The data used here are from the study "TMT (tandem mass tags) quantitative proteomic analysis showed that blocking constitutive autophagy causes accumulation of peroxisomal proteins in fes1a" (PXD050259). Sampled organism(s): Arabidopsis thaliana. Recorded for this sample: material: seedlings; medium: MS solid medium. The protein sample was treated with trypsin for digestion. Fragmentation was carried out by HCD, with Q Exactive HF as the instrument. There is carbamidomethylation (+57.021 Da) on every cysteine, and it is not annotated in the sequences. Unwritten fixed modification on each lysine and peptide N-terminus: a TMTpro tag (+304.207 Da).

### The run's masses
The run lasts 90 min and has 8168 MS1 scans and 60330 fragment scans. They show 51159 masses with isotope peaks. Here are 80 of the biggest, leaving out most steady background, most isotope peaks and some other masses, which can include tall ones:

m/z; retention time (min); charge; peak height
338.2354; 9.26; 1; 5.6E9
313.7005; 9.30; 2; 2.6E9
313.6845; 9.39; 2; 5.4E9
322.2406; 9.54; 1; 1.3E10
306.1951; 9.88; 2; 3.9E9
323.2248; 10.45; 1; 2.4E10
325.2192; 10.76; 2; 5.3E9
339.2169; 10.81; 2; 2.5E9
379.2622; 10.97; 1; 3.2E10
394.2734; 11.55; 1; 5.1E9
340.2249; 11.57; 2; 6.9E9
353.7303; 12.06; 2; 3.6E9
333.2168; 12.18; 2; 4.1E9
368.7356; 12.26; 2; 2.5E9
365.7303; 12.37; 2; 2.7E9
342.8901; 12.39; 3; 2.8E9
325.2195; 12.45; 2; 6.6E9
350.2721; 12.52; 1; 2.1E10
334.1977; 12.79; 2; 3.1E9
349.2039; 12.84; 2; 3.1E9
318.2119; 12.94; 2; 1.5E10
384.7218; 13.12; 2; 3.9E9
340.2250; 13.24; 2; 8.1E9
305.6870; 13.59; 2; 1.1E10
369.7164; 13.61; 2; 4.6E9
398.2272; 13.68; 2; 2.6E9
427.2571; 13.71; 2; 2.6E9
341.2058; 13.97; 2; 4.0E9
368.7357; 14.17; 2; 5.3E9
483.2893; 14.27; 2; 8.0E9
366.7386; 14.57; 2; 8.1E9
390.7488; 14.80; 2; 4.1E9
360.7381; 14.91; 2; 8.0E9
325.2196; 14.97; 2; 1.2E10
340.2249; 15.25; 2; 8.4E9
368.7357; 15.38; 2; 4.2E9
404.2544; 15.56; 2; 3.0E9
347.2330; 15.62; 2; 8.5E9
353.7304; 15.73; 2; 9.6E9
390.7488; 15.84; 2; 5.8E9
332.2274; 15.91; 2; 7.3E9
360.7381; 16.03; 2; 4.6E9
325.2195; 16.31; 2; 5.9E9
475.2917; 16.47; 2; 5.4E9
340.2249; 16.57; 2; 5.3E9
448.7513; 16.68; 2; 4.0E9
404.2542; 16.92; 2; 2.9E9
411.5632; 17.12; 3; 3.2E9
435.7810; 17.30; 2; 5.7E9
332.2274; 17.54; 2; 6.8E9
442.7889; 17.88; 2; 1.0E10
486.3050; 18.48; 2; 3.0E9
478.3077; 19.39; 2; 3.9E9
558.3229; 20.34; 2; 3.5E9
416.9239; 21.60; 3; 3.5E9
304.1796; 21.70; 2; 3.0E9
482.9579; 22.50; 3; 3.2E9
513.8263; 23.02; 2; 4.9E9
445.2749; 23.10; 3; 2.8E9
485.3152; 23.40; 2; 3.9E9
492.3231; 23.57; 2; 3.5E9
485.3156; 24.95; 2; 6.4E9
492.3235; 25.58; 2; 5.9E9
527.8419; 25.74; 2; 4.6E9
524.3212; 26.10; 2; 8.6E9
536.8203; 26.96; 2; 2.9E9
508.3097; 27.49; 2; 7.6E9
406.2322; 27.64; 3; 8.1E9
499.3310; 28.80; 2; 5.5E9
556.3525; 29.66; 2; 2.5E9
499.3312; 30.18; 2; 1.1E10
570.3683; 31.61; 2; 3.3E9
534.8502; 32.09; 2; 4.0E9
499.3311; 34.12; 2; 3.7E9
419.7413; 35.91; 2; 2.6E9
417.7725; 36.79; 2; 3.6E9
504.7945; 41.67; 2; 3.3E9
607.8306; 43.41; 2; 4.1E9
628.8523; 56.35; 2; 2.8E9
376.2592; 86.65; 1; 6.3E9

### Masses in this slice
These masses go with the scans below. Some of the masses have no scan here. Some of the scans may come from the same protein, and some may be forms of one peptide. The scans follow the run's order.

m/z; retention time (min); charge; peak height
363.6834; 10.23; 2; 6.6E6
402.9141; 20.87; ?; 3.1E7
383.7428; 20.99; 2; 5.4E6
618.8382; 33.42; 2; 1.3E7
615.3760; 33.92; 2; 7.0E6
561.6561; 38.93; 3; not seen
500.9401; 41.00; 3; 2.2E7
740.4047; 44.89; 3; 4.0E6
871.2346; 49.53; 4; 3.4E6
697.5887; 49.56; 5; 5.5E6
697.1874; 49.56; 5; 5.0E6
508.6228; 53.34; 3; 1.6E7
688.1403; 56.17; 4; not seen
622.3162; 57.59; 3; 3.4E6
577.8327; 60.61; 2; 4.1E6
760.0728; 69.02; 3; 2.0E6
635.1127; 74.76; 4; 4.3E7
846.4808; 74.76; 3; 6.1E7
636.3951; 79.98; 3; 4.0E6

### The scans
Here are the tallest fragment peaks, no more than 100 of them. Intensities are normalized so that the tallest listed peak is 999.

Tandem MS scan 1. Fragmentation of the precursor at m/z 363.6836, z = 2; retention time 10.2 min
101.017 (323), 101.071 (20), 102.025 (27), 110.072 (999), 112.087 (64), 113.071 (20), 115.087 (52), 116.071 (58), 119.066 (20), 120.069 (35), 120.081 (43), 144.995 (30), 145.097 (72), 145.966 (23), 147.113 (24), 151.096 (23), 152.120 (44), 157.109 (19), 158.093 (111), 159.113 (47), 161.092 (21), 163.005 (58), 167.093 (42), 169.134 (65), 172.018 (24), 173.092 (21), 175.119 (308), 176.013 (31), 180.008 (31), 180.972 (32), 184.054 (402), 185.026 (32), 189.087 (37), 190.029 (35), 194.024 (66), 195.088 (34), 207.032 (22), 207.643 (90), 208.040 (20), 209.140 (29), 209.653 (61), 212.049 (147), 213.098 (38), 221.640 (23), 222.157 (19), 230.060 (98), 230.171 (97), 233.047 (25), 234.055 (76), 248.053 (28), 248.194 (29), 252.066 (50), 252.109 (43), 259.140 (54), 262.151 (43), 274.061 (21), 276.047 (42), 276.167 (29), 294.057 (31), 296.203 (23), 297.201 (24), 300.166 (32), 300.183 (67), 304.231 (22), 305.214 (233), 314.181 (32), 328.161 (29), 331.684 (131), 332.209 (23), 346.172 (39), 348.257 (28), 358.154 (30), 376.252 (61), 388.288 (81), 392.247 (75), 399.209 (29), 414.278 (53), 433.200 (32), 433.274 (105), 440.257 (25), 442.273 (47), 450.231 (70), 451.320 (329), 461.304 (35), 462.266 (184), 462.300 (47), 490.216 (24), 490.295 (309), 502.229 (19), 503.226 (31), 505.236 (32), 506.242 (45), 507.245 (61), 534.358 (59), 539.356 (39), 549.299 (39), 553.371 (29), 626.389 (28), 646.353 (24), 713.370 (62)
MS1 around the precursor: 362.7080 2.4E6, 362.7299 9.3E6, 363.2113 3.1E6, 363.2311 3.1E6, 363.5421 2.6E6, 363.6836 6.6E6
Possible peptides: unassigned

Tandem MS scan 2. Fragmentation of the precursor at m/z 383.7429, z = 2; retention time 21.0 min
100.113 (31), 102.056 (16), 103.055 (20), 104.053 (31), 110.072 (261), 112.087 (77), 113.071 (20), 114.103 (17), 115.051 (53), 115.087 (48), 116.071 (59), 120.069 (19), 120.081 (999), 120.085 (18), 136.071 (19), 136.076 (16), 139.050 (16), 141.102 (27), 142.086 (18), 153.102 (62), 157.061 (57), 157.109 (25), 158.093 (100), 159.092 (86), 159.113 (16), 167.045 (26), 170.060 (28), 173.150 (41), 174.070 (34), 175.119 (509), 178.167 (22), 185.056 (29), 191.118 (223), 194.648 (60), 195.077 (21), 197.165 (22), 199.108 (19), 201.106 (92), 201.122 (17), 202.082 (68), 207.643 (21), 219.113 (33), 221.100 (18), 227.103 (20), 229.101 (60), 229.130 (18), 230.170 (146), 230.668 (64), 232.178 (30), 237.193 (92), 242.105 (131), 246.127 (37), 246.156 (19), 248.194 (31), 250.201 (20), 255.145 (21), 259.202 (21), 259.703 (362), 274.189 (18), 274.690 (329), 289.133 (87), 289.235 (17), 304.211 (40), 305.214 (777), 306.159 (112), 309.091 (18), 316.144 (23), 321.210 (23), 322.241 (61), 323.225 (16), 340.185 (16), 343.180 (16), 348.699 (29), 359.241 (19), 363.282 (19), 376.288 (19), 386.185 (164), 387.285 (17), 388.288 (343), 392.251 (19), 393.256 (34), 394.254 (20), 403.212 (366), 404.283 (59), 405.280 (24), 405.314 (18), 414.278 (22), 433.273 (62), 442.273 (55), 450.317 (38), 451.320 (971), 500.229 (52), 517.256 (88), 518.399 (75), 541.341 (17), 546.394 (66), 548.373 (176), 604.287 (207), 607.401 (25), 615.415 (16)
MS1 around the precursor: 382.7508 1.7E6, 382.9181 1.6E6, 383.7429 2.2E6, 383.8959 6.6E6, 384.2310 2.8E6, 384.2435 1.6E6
Possible peptides: no reliable match

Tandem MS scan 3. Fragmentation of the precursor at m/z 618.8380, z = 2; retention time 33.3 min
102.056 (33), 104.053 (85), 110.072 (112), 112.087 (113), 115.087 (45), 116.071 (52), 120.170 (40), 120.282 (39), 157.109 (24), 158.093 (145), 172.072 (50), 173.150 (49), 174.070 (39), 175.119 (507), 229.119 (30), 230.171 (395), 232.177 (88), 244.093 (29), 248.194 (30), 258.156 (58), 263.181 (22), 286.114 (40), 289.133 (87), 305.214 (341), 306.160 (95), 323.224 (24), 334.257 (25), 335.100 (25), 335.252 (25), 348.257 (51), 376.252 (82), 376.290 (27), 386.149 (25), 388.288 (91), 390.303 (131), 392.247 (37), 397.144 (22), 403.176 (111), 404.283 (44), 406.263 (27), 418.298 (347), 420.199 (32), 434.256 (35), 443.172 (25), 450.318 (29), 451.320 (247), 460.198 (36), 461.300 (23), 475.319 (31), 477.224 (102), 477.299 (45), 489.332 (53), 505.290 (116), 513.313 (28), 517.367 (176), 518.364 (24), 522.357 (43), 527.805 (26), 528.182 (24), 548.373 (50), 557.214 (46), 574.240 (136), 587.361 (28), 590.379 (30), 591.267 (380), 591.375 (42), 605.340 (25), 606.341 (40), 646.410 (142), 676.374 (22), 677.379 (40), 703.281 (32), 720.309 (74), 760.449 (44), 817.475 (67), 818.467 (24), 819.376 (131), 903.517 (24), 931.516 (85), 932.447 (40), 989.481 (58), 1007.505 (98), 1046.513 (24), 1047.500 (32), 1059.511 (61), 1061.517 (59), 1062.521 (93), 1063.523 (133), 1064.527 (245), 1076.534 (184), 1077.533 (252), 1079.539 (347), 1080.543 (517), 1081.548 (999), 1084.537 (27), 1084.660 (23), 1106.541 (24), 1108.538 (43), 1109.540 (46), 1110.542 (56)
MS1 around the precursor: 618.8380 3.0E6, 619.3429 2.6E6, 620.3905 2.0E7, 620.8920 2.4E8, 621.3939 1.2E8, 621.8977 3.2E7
Possible peptides:
#1 LVENGNMR 0.99
Source protein: Protein HHL1, chloroplastic (HHL1, Q8LDL0)
Annotation: {"immonium E": 102.056, "immonium M": 104.053, "immonium R-17": 112.087, "y1-18": 157.109, "y1-17": 158.093, "y1": 175.119, "int. NGN": 286.114, "y2-17": 289.133, "whole tag": 305.214, "y2": 306.160, "a1": 390.303, "y3-17": 403.176, "b1": 418.298, "y3": 420.199, "y4-17": 460.198, "y4": 477.224, "b2": 517.367, "y5-17": 574.240, "y5": 591.267, "b3": 646.410, "y6-17": 703.281, "y6": 720.309, "b4": 760.449, "b5": 817.475, "y7": 819.376, "a6": 903.517, "b6": 931.516}

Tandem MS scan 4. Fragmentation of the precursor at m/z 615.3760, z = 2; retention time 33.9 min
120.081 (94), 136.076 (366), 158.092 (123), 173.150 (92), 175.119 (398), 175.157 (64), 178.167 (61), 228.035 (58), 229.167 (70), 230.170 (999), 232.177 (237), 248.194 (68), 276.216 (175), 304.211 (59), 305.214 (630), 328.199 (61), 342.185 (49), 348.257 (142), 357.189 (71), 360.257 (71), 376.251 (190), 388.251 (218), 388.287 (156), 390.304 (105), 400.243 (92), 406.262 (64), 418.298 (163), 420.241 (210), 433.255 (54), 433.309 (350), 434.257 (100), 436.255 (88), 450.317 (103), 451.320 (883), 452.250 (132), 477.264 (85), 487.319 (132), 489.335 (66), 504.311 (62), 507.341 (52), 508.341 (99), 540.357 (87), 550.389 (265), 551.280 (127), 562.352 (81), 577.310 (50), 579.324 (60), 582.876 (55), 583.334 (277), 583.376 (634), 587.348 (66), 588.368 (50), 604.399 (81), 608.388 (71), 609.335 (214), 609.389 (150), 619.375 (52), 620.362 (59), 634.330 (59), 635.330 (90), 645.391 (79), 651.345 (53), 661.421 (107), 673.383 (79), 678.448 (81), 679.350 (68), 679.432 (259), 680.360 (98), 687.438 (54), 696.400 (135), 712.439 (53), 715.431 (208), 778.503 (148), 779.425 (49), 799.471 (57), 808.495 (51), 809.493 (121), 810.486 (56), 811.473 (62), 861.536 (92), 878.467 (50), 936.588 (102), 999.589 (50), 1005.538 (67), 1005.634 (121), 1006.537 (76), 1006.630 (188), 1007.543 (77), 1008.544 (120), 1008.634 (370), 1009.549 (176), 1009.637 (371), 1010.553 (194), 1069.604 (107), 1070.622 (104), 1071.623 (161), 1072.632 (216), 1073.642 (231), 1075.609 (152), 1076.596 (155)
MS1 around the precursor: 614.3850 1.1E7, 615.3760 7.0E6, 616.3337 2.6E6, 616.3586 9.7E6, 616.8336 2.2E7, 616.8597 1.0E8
Possible peptides: none found

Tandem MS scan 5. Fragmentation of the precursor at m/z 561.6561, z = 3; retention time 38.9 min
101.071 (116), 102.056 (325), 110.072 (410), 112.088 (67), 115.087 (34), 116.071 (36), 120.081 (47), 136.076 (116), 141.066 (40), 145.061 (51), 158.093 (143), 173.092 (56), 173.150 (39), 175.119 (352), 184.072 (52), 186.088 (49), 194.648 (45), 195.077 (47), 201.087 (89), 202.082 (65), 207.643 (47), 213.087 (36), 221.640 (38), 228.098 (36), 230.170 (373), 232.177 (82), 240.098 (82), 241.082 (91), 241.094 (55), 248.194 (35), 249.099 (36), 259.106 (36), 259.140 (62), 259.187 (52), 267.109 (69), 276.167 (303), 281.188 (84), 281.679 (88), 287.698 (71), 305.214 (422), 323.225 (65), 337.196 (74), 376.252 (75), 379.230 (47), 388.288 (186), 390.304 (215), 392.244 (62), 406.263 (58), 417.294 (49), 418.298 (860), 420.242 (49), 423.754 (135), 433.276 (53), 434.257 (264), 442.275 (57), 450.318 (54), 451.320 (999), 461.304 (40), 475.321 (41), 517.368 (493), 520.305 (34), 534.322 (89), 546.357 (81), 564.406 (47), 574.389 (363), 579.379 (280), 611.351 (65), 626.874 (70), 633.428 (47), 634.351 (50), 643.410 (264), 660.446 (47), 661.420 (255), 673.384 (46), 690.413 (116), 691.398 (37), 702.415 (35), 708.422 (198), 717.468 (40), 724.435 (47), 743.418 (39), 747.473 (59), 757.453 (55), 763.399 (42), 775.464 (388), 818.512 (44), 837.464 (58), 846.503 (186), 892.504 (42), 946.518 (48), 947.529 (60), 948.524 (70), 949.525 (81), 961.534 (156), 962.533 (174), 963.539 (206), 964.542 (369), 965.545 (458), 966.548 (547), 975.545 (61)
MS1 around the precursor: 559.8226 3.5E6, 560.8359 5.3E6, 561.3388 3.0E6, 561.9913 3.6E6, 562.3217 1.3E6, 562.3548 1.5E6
Possible peptides:
#1 IVGSNAEEQK 0.99
Source protein: Eukaryotic translation initiation factor 5B (AT9943_LOCUS5686, A0A7G2E3E1)
Annotation: {"immonium Q": 101.071, "immonium E": 102.056, "int. GSN-18": 241.094, "int. GSN": 259.106, "y2-17^2": 281.679, "whole tag": 305.214, "a1": 390.304, "b1": 418.298, "y1": 451.320, "b2": 517.368, "b3": 574.389, "y2": 579.379, "a4": 633.428, "b4-18": 643.410, "b4": 661.420, "y3-18": 690.413, "y3-17": 691.398, "y3": 708.422, "a5": 747.473, "b5-18": 757.453, "b5": 775.464, "y4": 837.464, "b6": 846.503, "b7": 975.545}

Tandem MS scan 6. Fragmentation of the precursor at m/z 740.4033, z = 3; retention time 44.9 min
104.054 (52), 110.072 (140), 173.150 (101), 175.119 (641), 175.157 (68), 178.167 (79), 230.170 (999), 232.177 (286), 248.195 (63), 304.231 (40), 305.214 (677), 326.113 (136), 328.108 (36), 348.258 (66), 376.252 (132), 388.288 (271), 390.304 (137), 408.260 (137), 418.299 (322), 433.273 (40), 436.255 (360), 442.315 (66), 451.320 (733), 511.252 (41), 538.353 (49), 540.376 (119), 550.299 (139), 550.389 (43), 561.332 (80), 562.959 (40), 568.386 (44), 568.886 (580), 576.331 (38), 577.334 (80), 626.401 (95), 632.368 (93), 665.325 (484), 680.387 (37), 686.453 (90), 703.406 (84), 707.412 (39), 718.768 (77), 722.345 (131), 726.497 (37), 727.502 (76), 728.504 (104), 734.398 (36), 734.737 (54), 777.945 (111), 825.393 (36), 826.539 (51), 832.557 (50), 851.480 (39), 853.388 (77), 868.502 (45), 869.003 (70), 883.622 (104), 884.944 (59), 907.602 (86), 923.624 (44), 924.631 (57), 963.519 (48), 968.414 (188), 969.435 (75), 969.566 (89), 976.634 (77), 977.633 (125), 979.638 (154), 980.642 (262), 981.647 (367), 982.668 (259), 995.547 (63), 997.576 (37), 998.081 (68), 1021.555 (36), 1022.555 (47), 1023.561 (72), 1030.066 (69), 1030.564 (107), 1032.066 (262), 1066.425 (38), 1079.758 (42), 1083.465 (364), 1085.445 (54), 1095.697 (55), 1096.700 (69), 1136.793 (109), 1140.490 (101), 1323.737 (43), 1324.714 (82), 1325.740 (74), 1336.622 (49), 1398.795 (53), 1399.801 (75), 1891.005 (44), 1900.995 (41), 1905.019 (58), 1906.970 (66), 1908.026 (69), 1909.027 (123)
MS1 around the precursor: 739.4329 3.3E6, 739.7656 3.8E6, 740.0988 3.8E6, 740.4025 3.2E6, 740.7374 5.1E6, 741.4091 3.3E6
Possible peptides:
#1 MNDGMDDGPVKK 0.99
Source protein: ABC transporter F family member 3 (ABCF3, Q8H0V6)
Annotation: {"immonium M": 104.054, "whole tag": 305.214, "a1": 408.260, "b1": 436.255, "y2^2": 442.315, "y1": 451.320, "y4^2": 540.376, "b2": 550.299, "y5^2": 568.886, "y6^2": 626.401, "b3": 665.325, "int. GPVK": 686.453, "b4": 722.345, "parent-18^3": 734.398, "parent-18^3+i": 734.737, "y9^2": 777.945, "a5": 825.393, "b5": 853.388, "y2": 883.622, "b11^2": 884.944, "b6": 968.414}

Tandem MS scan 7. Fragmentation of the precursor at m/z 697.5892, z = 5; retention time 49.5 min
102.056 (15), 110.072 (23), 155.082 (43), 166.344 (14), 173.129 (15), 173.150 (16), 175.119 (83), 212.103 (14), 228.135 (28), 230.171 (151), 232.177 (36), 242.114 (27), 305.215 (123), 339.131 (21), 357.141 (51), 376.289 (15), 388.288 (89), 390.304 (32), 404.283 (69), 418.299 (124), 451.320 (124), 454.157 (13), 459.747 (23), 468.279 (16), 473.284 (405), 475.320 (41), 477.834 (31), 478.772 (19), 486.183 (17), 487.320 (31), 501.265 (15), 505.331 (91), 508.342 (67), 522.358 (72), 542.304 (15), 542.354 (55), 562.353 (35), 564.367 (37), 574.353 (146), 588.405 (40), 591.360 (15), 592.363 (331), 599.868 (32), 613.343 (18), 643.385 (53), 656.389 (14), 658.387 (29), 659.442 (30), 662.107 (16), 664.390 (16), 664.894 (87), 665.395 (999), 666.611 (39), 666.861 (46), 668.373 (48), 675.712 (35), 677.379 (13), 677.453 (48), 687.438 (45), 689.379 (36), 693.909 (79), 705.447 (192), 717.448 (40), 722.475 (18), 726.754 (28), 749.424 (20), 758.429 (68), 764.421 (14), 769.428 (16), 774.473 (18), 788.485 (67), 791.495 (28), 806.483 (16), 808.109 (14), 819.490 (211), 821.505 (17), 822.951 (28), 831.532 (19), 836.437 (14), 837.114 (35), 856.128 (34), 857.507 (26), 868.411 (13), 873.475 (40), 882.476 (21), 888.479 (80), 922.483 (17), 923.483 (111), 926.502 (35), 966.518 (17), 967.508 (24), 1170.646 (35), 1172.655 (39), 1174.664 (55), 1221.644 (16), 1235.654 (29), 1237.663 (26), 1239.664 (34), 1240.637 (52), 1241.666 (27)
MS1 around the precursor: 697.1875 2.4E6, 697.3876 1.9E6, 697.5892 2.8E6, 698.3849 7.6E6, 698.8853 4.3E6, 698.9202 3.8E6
Possible peptides:
#1 LSSLNPGSDEKTEETSDEKAK as its M+2 isotope 0.99
Source protein: Protein HHL1, chloroplastic (HHL1, Q8LDL0)
Annotation: {"immonium E": 102.056, "int. PGS": 242.114, "whole tag": 305.215, "int. PGSD": 357.141, "a1": 390.304, "b1": 418.299, "y1": 451.320, "y3^2": 477.834, "int. PGSDE": 486.183, "b2-18": 487.320, "b2": 505.331, "y2": 522.358, "y4^2": 542.354, "a3": 564.367, "b3-18": 574.353, "y5-17^2": 591.360, "b3": 592.363, "y5^2": 599.868, "y6^2": 643.385, "int. DEK": 677.379, "a4": 677.453, "b4-18": 687.438, "y7^2": 693.909, "b4": 705.447, "y11^3": 726.754, "y8-18^2": 749.424, "y8^2": 758.429, "a5": 791.495, "y13^3": 808.109, "b5": 819.490, "y9^2": 822.951, "y14^3": 837.114, "y15^3": 856.128, "y10^2": 873.475, "y16^3": 888.479, "y17^3": 926.502}

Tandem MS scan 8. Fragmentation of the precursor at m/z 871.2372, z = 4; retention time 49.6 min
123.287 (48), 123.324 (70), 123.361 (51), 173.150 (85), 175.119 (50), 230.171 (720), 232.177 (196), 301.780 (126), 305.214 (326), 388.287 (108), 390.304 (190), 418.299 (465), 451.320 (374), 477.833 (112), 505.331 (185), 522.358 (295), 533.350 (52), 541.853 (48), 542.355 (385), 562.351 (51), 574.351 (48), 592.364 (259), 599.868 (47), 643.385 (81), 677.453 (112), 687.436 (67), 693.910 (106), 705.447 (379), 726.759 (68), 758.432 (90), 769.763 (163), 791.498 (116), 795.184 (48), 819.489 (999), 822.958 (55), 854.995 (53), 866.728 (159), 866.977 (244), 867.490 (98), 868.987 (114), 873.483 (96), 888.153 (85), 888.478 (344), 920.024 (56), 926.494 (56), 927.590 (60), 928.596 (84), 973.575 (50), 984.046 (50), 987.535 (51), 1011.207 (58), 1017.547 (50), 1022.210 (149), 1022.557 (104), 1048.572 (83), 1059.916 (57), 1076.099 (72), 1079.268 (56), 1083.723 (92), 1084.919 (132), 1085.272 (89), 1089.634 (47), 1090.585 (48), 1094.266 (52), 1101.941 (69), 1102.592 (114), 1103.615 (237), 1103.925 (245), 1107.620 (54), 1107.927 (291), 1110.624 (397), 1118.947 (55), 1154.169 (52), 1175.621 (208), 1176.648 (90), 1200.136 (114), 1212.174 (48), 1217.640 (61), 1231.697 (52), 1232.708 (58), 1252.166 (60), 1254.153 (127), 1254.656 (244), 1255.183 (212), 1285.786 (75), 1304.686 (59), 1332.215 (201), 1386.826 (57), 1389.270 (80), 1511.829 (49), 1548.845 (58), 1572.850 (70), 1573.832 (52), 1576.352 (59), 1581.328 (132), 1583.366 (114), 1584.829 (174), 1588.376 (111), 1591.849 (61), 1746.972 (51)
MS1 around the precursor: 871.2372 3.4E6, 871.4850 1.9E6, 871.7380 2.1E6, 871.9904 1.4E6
Possible peptides:
#1 LSSLNPGSDEKTEETSDEKAK 0.90
Source protein: Protein HHL1, chloroplastic (HHL1, Q8LDL0)
Annotation: {"whole tag": 305.214, "a1": 390.304, "b1": 418.299, "y1": 451.320, "y3^2": 477.833, "b2": 505.331, "y2": 522.358, "y4-18^2": 533.350, "y4^2": 542.355, "int. EK": 562.351, "b3-18": 574.351, "b3": 592.364, "y5^2": 599.868, "y6^2": 643.385, "a4": 677.453, "b4-18": 687.436, "y7^2": 693.910, "b4": 705.447, "y11^3": 726.759, "y8^2": 758.432, "y12^3": 769.763, "a5": 791.498, "b5": 819.489, "y9^2": 822.958, "parent-18^4": 866.728, "parent-17^4": 866.977, "b11^2": 868.987, "y10^2": 873.483, "y16^3": 888.478, "y17^3": 926.494, "b7": 973.575, "b13^2": 984.046, "b19^3": 987.535, "b20^3": 1011.207, "y20^3": 1022.210, "b14^2": 1048.572, "y4": 1083.723, "y11^2": 1089.634, "b15-17^2": 1090.585, "y12^2": 1154.169, "b9": 1175.621, "y14^2": 1255.183, "y6": 1285.786, "b10": 1304.686, "y16^2": 1332.215, "y7": 1386.826}

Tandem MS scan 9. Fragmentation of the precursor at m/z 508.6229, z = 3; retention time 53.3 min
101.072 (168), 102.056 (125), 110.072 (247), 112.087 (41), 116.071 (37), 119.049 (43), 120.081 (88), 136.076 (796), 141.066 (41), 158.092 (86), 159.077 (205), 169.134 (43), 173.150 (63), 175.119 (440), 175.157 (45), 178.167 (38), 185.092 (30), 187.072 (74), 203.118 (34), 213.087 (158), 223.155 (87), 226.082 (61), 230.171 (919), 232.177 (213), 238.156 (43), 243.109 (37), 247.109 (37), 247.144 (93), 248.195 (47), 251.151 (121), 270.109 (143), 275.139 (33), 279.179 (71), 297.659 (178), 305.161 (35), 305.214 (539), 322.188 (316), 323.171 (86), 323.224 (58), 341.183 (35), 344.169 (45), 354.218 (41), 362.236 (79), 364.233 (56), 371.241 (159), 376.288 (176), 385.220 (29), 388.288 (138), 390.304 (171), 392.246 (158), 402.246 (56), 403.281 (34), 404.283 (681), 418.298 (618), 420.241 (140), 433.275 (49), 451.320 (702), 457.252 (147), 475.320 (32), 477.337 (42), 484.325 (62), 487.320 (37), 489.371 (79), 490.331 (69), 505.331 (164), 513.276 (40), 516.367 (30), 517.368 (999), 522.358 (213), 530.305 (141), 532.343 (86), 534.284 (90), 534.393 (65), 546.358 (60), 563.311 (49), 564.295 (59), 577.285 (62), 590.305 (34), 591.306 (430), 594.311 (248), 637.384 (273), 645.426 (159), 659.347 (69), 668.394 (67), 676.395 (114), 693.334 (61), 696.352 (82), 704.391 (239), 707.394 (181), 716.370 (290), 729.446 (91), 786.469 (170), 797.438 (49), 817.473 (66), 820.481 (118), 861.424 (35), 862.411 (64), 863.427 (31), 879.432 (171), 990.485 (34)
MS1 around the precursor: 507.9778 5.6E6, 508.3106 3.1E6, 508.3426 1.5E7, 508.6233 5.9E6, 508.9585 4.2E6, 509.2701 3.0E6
Possible peptides:
#1 VLQYGEQNIR 0.99
Source protein: 26S proteasome non-ATPase regulatory subunit 2 homolog B (RPN1B, Q6XJG8)
Annotation: {"immonium Q": 101.072, "immonium E": 102.056, "immonium R-17": 112.087, "immonium Y": 136.076, "y1-17": 158.092, "y1": 175.119, "whole tag": 305.214, "a1": 376.288, "y3-17": 385.220, "y3": 402.246, "b1": 404.283, "a2": 489.371, "y4-17": 513.276, "b2": 517.368, "y4": 530.305, "b3": 645.426, "y5": 659.347, "y6": 716.370, "y7-18": 861.424, "y7-17": 862.411, "y7": 879.432}

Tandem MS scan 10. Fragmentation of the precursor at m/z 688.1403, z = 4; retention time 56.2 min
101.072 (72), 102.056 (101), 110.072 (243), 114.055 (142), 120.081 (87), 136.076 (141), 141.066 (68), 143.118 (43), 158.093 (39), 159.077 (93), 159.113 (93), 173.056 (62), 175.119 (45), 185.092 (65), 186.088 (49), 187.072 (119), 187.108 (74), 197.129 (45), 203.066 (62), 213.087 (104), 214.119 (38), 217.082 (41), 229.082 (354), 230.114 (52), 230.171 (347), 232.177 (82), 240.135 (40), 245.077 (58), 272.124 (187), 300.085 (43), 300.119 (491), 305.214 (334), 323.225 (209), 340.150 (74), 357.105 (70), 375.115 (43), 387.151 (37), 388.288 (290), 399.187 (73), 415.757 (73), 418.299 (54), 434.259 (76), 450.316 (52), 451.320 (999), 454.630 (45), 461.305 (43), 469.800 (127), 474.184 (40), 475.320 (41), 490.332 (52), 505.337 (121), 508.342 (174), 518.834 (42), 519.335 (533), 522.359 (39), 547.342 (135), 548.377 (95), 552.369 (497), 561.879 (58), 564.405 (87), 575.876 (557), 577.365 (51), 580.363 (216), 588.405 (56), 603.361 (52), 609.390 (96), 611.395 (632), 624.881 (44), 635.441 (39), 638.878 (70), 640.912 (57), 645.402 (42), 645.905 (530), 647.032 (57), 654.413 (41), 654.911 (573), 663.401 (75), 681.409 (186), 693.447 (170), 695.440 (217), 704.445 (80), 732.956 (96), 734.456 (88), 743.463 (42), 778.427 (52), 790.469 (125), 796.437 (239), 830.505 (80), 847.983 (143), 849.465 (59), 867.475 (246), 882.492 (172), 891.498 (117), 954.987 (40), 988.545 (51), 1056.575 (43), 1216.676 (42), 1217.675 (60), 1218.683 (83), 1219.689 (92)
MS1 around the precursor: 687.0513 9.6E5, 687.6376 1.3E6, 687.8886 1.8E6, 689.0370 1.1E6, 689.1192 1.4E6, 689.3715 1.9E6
Possible peptides:
#1 KGGSVLASVGDDSVADETK as its M+2 isotope 0.99
Source protein: Eukaryotic translation initiation factor 5B (AT9943_LOCUS5686, A0A7G2E3E1)
Annotation: {"immonium E": 102.056, "int. AS-18": 141.066, "int. AS": 159.077, "int. SV-28": 159.113, "int. GD": 173.056, "int. AD": 187.072, "int. SV": 187.108, "int. DS": 203.066, "int. DE-28": 217.082, "int. DE": 245.077, "int. VGD": 272.124, "whole tag": 305.214, "int. GDDS": 375.115, "int. VGDD": 387.151, "y1": 451.320, "b4^2": 469.800, "b5^2": 519.335, "y2": 552.369, "b6^2": 575.876, "b7^2": 611.395, "b8-18^2": 645.905, "b8^2": 654.911, "y3-18": 663.401, "y3": 681.409, "b9-18^2": 695.440, "b9^2": 704.445, "b10^2": 732.956, "y4-18": 778.427, "b11^2": 790.469, "y4": 796.437, "b12^2": 847.983, "y5-18": 849.465, "y5": 867.475, "b13-18^2": 882.492, "b13^2": 891.498}

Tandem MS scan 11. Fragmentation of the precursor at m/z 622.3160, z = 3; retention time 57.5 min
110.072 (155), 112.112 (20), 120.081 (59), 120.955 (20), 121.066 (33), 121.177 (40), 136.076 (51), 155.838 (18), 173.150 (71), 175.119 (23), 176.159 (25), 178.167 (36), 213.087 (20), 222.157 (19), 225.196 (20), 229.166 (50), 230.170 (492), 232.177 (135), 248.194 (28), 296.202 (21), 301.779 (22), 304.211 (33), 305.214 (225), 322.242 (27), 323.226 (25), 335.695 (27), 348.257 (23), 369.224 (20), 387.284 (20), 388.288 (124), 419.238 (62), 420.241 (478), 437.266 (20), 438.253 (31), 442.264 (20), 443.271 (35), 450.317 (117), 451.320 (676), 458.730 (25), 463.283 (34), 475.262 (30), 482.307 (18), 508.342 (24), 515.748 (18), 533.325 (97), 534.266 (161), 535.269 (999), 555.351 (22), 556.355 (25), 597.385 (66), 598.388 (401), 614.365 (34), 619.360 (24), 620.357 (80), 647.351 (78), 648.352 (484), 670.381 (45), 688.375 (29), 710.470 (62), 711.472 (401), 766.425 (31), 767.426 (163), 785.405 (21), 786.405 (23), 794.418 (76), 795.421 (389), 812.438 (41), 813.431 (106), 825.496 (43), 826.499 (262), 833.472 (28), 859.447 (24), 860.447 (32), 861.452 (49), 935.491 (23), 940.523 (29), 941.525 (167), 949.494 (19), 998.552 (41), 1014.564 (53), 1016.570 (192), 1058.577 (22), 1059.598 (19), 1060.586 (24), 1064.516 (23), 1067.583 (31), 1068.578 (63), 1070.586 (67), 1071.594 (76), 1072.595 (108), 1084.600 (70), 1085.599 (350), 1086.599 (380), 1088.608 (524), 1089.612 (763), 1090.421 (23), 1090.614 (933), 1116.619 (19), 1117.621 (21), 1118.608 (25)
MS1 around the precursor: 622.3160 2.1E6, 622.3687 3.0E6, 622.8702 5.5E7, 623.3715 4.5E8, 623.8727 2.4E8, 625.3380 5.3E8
Possible peptides:
#1 DIHMDNFNVSVGGR 0.90
Source protein: ABC transporter F family member 3 (ABCF3, Q8H0V6)
Annotation: {"immonium H": 110.072, "immonium F": 120.081, "y1": 175.119, "whole tag": 305.214, "b3^2": 335.695, "b1": 420.241, "b5^2": 458.730, "y5": 475.262, "b6^2": 515.748, "b2": 533.325, "b3": 670.381, "y7": 688.375, "y10": 1064.516}

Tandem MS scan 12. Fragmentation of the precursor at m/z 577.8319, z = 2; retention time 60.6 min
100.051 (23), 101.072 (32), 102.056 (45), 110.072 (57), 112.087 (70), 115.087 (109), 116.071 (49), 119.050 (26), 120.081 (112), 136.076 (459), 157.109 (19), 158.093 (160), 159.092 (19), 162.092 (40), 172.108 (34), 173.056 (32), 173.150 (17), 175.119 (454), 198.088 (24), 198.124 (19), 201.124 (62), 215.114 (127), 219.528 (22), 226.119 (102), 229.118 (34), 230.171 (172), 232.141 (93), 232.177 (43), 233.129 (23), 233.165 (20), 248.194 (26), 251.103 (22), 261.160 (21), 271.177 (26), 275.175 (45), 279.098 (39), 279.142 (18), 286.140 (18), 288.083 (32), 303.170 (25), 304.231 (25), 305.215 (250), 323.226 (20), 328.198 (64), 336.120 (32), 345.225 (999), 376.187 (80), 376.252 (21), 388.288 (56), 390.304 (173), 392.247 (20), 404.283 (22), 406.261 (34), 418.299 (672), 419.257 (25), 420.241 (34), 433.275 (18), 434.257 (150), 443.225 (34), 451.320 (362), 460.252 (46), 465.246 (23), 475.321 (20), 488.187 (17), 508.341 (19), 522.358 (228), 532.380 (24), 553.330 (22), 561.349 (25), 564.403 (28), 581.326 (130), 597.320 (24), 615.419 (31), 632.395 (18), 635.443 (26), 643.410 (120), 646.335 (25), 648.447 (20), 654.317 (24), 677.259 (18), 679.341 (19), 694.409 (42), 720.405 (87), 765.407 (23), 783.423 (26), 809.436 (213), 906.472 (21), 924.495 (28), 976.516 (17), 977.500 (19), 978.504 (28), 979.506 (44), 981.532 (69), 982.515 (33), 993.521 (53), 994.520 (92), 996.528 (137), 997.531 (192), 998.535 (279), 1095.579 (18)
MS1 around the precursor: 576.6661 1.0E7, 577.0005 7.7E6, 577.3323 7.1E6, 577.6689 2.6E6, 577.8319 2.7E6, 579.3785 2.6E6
Possible peptides:
#1 EFIDIGR as its M+1 isotope 0.99
Source protein: Eukaryotic translation initiation factor 5B (AT9943_LOCUS5686, A0A7G2E3E1)
Annotation: {"immonium E": 102.056, "immonium R-17": 112.087, "immonium F": 120.081, "y1-18": 157.109, "y1-17": 158.093, "y1": 175.119, "y2-17": 215.114, "y2": 232.141, "int. DIG": 286.140, "whole tag": 305.215, "y3-17": 328.198, "y3": 345.225, "int. FID": 376.187, "a1": 406.261, "b1": 434.257, "y4-17": 443.225, "y4": 460.252, "a2": 553.330, "b2": 581.326, "b3": 694.409, "y6": 720.405, "b4": 809.436}

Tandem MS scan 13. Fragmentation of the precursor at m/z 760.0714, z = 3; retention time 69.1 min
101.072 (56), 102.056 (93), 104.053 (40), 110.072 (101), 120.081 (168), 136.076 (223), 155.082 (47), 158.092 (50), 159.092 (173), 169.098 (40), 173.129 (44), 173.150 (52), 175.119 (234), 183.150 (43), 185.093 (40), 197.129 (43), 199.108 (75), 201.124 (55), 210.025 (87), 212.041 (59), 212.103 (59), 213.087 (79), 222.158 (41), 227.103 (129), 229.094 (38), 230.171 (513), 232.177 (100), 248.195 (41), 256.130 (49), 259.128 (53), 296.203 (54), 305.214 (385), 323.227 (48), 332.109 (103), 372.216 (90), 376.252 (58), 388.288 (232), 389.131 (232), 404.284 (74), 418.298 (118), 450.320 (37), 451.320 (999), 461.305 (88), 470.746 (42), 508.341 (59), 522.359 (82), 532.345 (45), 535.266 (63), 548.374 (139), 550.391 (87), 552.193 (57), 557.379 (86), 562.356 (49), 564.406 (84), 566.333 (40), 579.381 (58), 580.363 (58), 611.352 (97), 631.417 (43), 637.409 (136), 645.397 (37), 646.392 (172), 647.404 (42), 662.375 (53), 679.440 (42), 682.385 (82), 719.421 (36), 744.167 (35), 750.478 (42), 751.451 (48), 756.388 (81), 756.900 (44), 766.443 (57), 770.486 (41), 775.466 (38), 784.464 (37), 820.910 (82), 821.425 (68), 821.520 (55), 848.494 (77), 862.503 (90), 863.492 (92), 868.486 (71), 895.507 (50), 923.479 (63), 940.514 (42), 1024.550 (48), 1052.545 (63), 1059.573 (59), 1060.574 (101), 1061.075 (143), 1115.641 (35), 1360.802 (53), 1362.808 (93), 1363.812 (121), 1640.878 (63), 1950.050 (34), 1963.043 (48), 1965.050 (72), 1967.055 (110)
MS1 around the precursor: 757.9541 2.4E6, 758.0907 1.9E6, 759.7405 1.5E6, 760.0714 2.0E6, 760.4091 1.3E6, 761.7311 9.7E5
Possible peptides:
#1 SNYRDELSLEEWK as its M+1 isotope 0.50
Source protein: Eukaryotic translation initiation factor 5B (AT9943_LOCUS5686, A0A7G2E3E1), if the peptide is right
Annotation: {"immonium E": 102.056, "immonium Y": 136.076, "immonium W": 159.092, "whole tag": 305.214, "y1": 451.320, "b5^2": 470.746, "b6^2": 535.266, "b10^2": 756.388, "y3": 766.443, "b11^2": 820.910}

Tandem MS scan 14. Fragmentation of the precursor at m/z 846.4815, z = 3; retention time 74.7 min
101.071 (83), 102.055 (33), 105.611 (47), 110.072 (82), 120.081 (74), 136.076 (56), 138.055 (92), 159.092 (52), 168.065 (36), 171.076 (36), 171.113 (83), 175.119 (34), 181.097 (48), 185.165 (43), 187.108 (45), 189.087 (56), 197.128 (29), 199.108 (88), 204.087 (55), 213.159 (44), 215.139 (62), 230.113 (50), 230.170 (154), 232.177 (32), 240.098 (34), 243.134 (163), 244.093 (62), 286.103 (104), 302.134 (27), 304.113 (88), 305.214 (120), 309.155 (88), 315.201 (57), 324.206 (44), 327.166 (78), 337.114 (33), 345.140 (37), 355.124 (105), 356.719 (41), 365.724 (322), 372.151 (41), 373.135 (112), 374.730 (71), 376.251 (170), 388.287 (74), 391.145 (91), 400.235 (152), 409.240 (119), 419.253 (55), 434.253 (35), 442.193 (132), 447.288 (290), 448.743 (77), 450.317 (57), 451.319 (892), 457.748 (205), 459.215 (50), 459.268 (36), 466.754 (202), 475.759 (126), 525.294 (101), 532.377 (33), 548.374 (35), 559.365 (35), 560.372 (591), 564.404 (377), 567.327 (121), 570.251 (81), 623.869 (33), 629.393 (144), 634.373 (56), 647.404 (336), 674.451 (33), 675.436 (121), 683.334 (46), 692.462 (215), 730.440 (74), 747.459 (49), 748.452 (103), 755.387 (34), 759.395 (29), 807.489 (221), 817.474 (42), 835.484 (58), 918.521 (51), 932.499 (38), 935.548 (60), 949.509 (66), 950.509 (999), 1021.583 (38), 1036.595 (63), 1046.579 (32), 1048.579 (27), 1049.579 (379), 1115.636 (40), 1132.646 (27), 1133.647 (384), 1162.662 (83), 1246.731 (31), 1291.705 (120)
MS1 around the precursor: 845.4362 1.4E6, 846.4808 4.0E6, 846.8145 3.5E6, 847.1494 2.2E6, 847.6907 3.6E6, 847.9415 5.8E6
Possible peptides:
#1 AALSTSDVIELPTQDQLK 0.99
Source protein: Protein HHL1, chloroplastic (HHL1, Q8LDL0)
Annotation: {"immonium Q": 101.071, "immonium E": 102.055, "int. ST-18": 171.076, "int. PT-28": 171.113, "int. PT-18": 181.097, "int. VI-28": 185.165, "int. ST": 189.087, "int. PT": 199.108, "int. VI": 213.159, "int. IE-28": 215.139, "int. TQ": 230.113, "int. IE": 243.134, "int. QD": 244.093, "int. TSD-18": 286.103, "int. SDV": 302.134, "int. TSD": 304.113, "whole tag": 305.214, "int. PTQ-18": 309.155, "int. PTQ": 327.166, "int. TQD": 345.140, "int. QDQ": 372.151, "b1": 376.251, "int. STSD": 391.145, "int. PTQD": 442.193, "b2": 447.288, "y1": 451.319, "y5-18^2": 459.268, "a3": 532.377, "b3": 560.372, "y2": 564.404, "y7^2": 567.327, "int. PTQDQ": 570.251, "y8^2": 623.869, "b4-18": 629.393, "b4": 647.404, "y3-18": 674.451, "y3-17": 675.436, "int. PTQDQL": 683.334, "y3": 692.462, "b5-18": 730.440, "b5": 748.452, "y4": 807.489, "b6-18": 817.474, "b6": 835.484, "y5-17": 918.521, "b7-18": 932.499, "y5": 935.548, "b7": 950.509, "a8": 1021.583, "y6": 1036.595, "b8": 1049.579, "y7-18": 1115.636, "y7": 1133.647, "b9": 1162.662, "y8": 1246.731, "b10": 1291.705}

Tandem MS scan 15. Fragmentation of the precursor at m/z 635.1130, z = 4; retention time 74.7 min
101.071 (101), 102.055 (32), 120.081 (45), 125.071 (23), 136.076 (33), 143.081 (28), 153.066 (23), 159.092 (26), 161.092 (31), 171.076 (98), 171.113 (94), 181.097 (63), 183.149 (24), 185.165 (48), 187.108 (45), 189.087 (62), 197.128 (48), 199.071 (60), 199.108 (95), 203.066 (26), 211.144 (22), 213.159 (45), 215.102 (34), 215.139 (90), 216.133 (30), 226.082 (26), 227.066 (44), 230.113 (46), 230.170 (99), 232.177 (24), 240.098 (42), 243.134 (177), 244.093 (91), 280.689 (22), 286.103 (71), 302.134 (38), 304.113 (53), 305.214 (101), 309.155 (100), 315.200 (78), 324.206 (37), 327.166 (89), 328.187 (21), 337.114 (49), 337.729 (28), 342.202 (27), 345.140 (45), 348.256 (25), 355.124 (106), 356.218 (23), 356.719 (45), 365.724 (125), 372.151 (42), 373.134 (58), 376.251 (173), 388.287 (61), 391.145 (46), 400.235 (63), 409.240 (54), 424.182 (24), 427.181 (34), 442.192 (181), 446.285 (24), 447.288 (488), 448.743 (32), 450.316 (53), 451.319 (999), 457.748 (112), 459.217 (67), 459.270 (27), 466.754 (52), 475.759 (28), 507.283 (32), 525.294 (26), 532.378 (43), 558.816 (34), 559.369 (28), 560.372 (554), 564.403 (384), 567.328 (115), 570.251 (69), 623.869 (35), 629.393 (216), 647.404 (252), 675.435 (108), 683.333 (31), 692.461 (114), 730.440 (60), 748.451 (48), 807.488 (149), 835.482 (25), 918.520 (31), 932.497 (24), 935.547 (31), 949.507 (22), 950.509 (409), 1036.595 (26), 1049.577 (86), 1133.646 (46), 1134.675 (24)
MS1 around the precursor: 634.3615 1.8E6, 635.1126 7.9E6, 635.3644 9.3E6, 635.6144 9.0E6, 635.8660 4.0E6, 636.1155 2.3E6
Same neutral mass as scan 14, in a different charge state and at about the same time. The peaks in common include scan 14's y2, y3, y4, y5, y6, y7, y7^2 and y8^2.
Possible peptides:
#1 AALSTSDVIELPTQDQLK 0.99
Source protein: Protein HHL1, chloroplastic (HHL1, Q8LDL0)
Annotation: {"immonium Q": 101.071, "immonium E": 102.055, "int. ST-28": 161.092, "int. ST-18": 171.076, "int. PT-28": 171.113, "int. PT-18": 181.097, "int. LP-28": 183.149, "int. VI-28": 185.165, "int. DV-28": 187.108, "int. ST": 189.087, "int. PT": 199.108, "int. SD": 203.066, "int. LP": 211.144, "int. VI": 213.159, "int. DV": 215.102, "int. IE-28": 215.139, "int. TQ": 230.113, "int. IE": 243.134, "int. QD": 244.093, "int. TSD-18": 286.103, "int. SDV": 302.134, "int. TSD": 304.113, "whole tag": 305.214, "int. PTQ-18": 309.155, "int. PTQ": 327.166, "int. DVI": 328.187, "int. VIE": 342.202, "int. TQD": 345.140, "a1": 348.256, "int. IEL": 356.218, "int. QDQ": 372.151, "b1": 376.251, "int. STSD": 391.145, "int. PTQD": 442.192, "b2": 447.288, "y1": 451.319, "y5-18^2": 459.270, "a3": 532.378, "y7-17^2": 558.816, "b3": 560.372, "y2": 564.403, "y7^2": 567.328, "int. PTQDQ": 570.251, "y8^2": 623.869, "b4-18": 629.393, "b4": 647.404, "y3-17": 675.435, "int. PTQDQL": 683.333, "y3": 692.461, "b5-18": 730.440, "b5": 748.451, "y4": 807.488, "b6": 835.482, "y5-17": 918.520, "b7-18": 932.497, "y5": 935.547, "b7": 950.509, "y6": 1036.595, "b8": 1049.577, "y7": 1133.646}

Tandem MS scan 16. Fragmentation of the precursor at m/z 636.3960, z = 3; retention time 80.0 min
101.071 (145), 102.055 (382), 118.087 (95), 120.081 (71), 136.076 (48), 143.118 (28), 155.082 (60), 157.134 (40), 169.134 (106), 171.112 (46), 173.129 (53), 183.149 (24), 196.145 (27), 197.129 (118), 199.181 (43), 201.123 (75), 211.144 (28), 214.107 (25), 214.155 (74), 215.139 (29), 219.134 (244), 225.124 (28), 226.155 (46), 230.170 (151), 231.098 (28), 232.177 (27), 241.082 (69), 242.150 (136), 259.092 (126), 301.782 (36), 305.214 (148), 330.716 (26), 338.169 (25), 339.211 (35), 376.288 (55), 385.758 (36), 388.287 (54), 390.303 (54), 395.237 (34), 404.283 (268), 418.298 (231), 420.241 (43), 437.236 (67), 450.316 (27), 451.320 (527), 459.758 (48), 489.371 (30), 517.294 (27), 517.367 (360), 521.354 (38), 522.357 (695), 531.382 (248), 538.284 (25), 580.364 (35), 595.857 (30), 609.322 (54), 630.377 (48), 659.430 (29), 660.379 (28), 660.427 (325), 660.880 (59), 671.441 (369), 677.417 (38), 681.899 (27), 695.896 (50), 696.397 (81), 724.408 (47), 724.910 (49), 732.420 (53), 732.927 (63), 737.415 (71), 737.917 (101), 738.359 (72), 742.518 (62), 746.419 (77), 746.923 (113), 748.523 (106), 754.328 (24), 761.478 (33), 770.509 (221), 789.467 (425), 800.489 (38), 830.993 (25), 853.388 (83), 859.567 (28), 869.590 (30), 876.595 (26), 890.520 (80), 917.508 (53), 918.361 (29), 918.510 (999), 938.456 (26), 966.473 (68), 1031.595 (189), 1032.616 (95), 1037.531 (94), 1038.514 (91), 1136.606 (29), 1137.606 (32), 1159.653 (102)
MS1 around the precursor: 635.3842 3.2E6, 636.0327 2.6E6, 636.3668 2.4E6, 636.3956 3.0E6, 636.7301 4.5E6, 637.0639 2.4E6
Possible peptides:
#1 LLEEEIQILAK 0.99
Source protein: ABC transporter F family member 3 (ABCF3, Q8H0V6)
Annotation: {"immonium Q": 101.071, "immonium E": 102.055, "whole tag": 305.214, "a1": 390.303, "b1": 418.298, "y1": 451.320, "y2": 522.357, "b2": 531.382, "b3": 660.427, "y4": 748.523, "b4": 789.467, "a5": 890.520, "b5": 918.510, "b6": 1031.595, "b7": 1159.653}

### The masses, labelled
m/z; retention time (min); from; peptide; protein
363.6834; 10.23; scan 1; unknown; -
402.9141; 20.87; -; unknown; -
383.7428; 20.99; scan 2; unknown; -
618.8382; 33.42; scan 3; LVENGNMR; HHL1
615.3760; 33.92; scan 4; unknown; -
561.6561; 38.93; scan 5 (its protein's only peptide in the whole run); IVGSNAEEQK; Eukaryotic translation initiation factor 5B (A0A7G2E3E1) (rests on one peptide)
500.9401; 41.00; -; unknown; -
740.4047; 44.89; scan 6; MNDGMDDGPVKK; ABCF3
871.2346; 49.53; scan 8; LSSLNPGSDEKTEETSDEKAK; HHL1
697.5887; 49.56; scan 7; LSSLNPGSDEKTEETSDEKAK as its M+2 isotope; HHL1
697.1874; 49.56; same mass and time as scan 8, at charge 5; LSSLNPGSDEKTEETSDEKAK; HHL1
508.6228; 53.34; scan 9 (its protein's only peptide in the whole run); VLQYGEQNIR; RPN1B (rests on one peptide)
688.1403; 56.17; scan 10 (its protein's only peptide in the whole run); KGGSVLASVGDDSVADETK as its M+2 isotope; Eukaryotic translation initiation factor 5B (A0A7G2E3E1) (rests on one peptide)
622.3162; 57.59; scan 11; DIHMDNFNVSVGGR; ABCF3
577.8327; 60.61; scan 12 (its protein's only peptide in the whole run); EFIDIGR as its M+1 isotope; Eukaryotic translation initiation factor 5B (A0A7G2E3E1) (rests on one peptide)
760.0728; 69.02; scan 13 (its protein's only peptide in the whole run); SNYRDELSLEEWK as its M+1 isotope (uncertain); Eukaryotic translation initiation factor 5B (A0A7G2E3E1), if the peptide is right (rests on one peptide)
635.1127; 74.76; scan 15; AALSTSDVIELPTQDQLK; HHL1
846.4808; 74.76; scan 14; AALSTSDVIELPTQDQLK; HHL1
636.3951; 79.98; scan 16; LLEEEIQILAK; ABCF3

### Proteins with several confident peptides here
- Scans 3, 7, 8, 14 and 15: 3 peptides of Protein HHL1, chloroplastic (HHL1, Q8LDL0). These scans cover residues 165-190 and 210-230 of its 231 residues.
- Scans 5, 10 and 12: 3 peptides of Eukaryotic translation initiation factor 5B (AT9943_LOCUS5686, A0A7G2E3E1). These scans cover residues 251-269, 1205-1211 and 1235-1244 of its 1311 residues. Scan 13 may belong here too.
- Scans 6, 11 and 16: 3 peptides of ABC transporter F family member 3 (ABCF3, Q8H0V6). These scans cover residues 98-109, 174-187 and 262-272 of its 715 residues.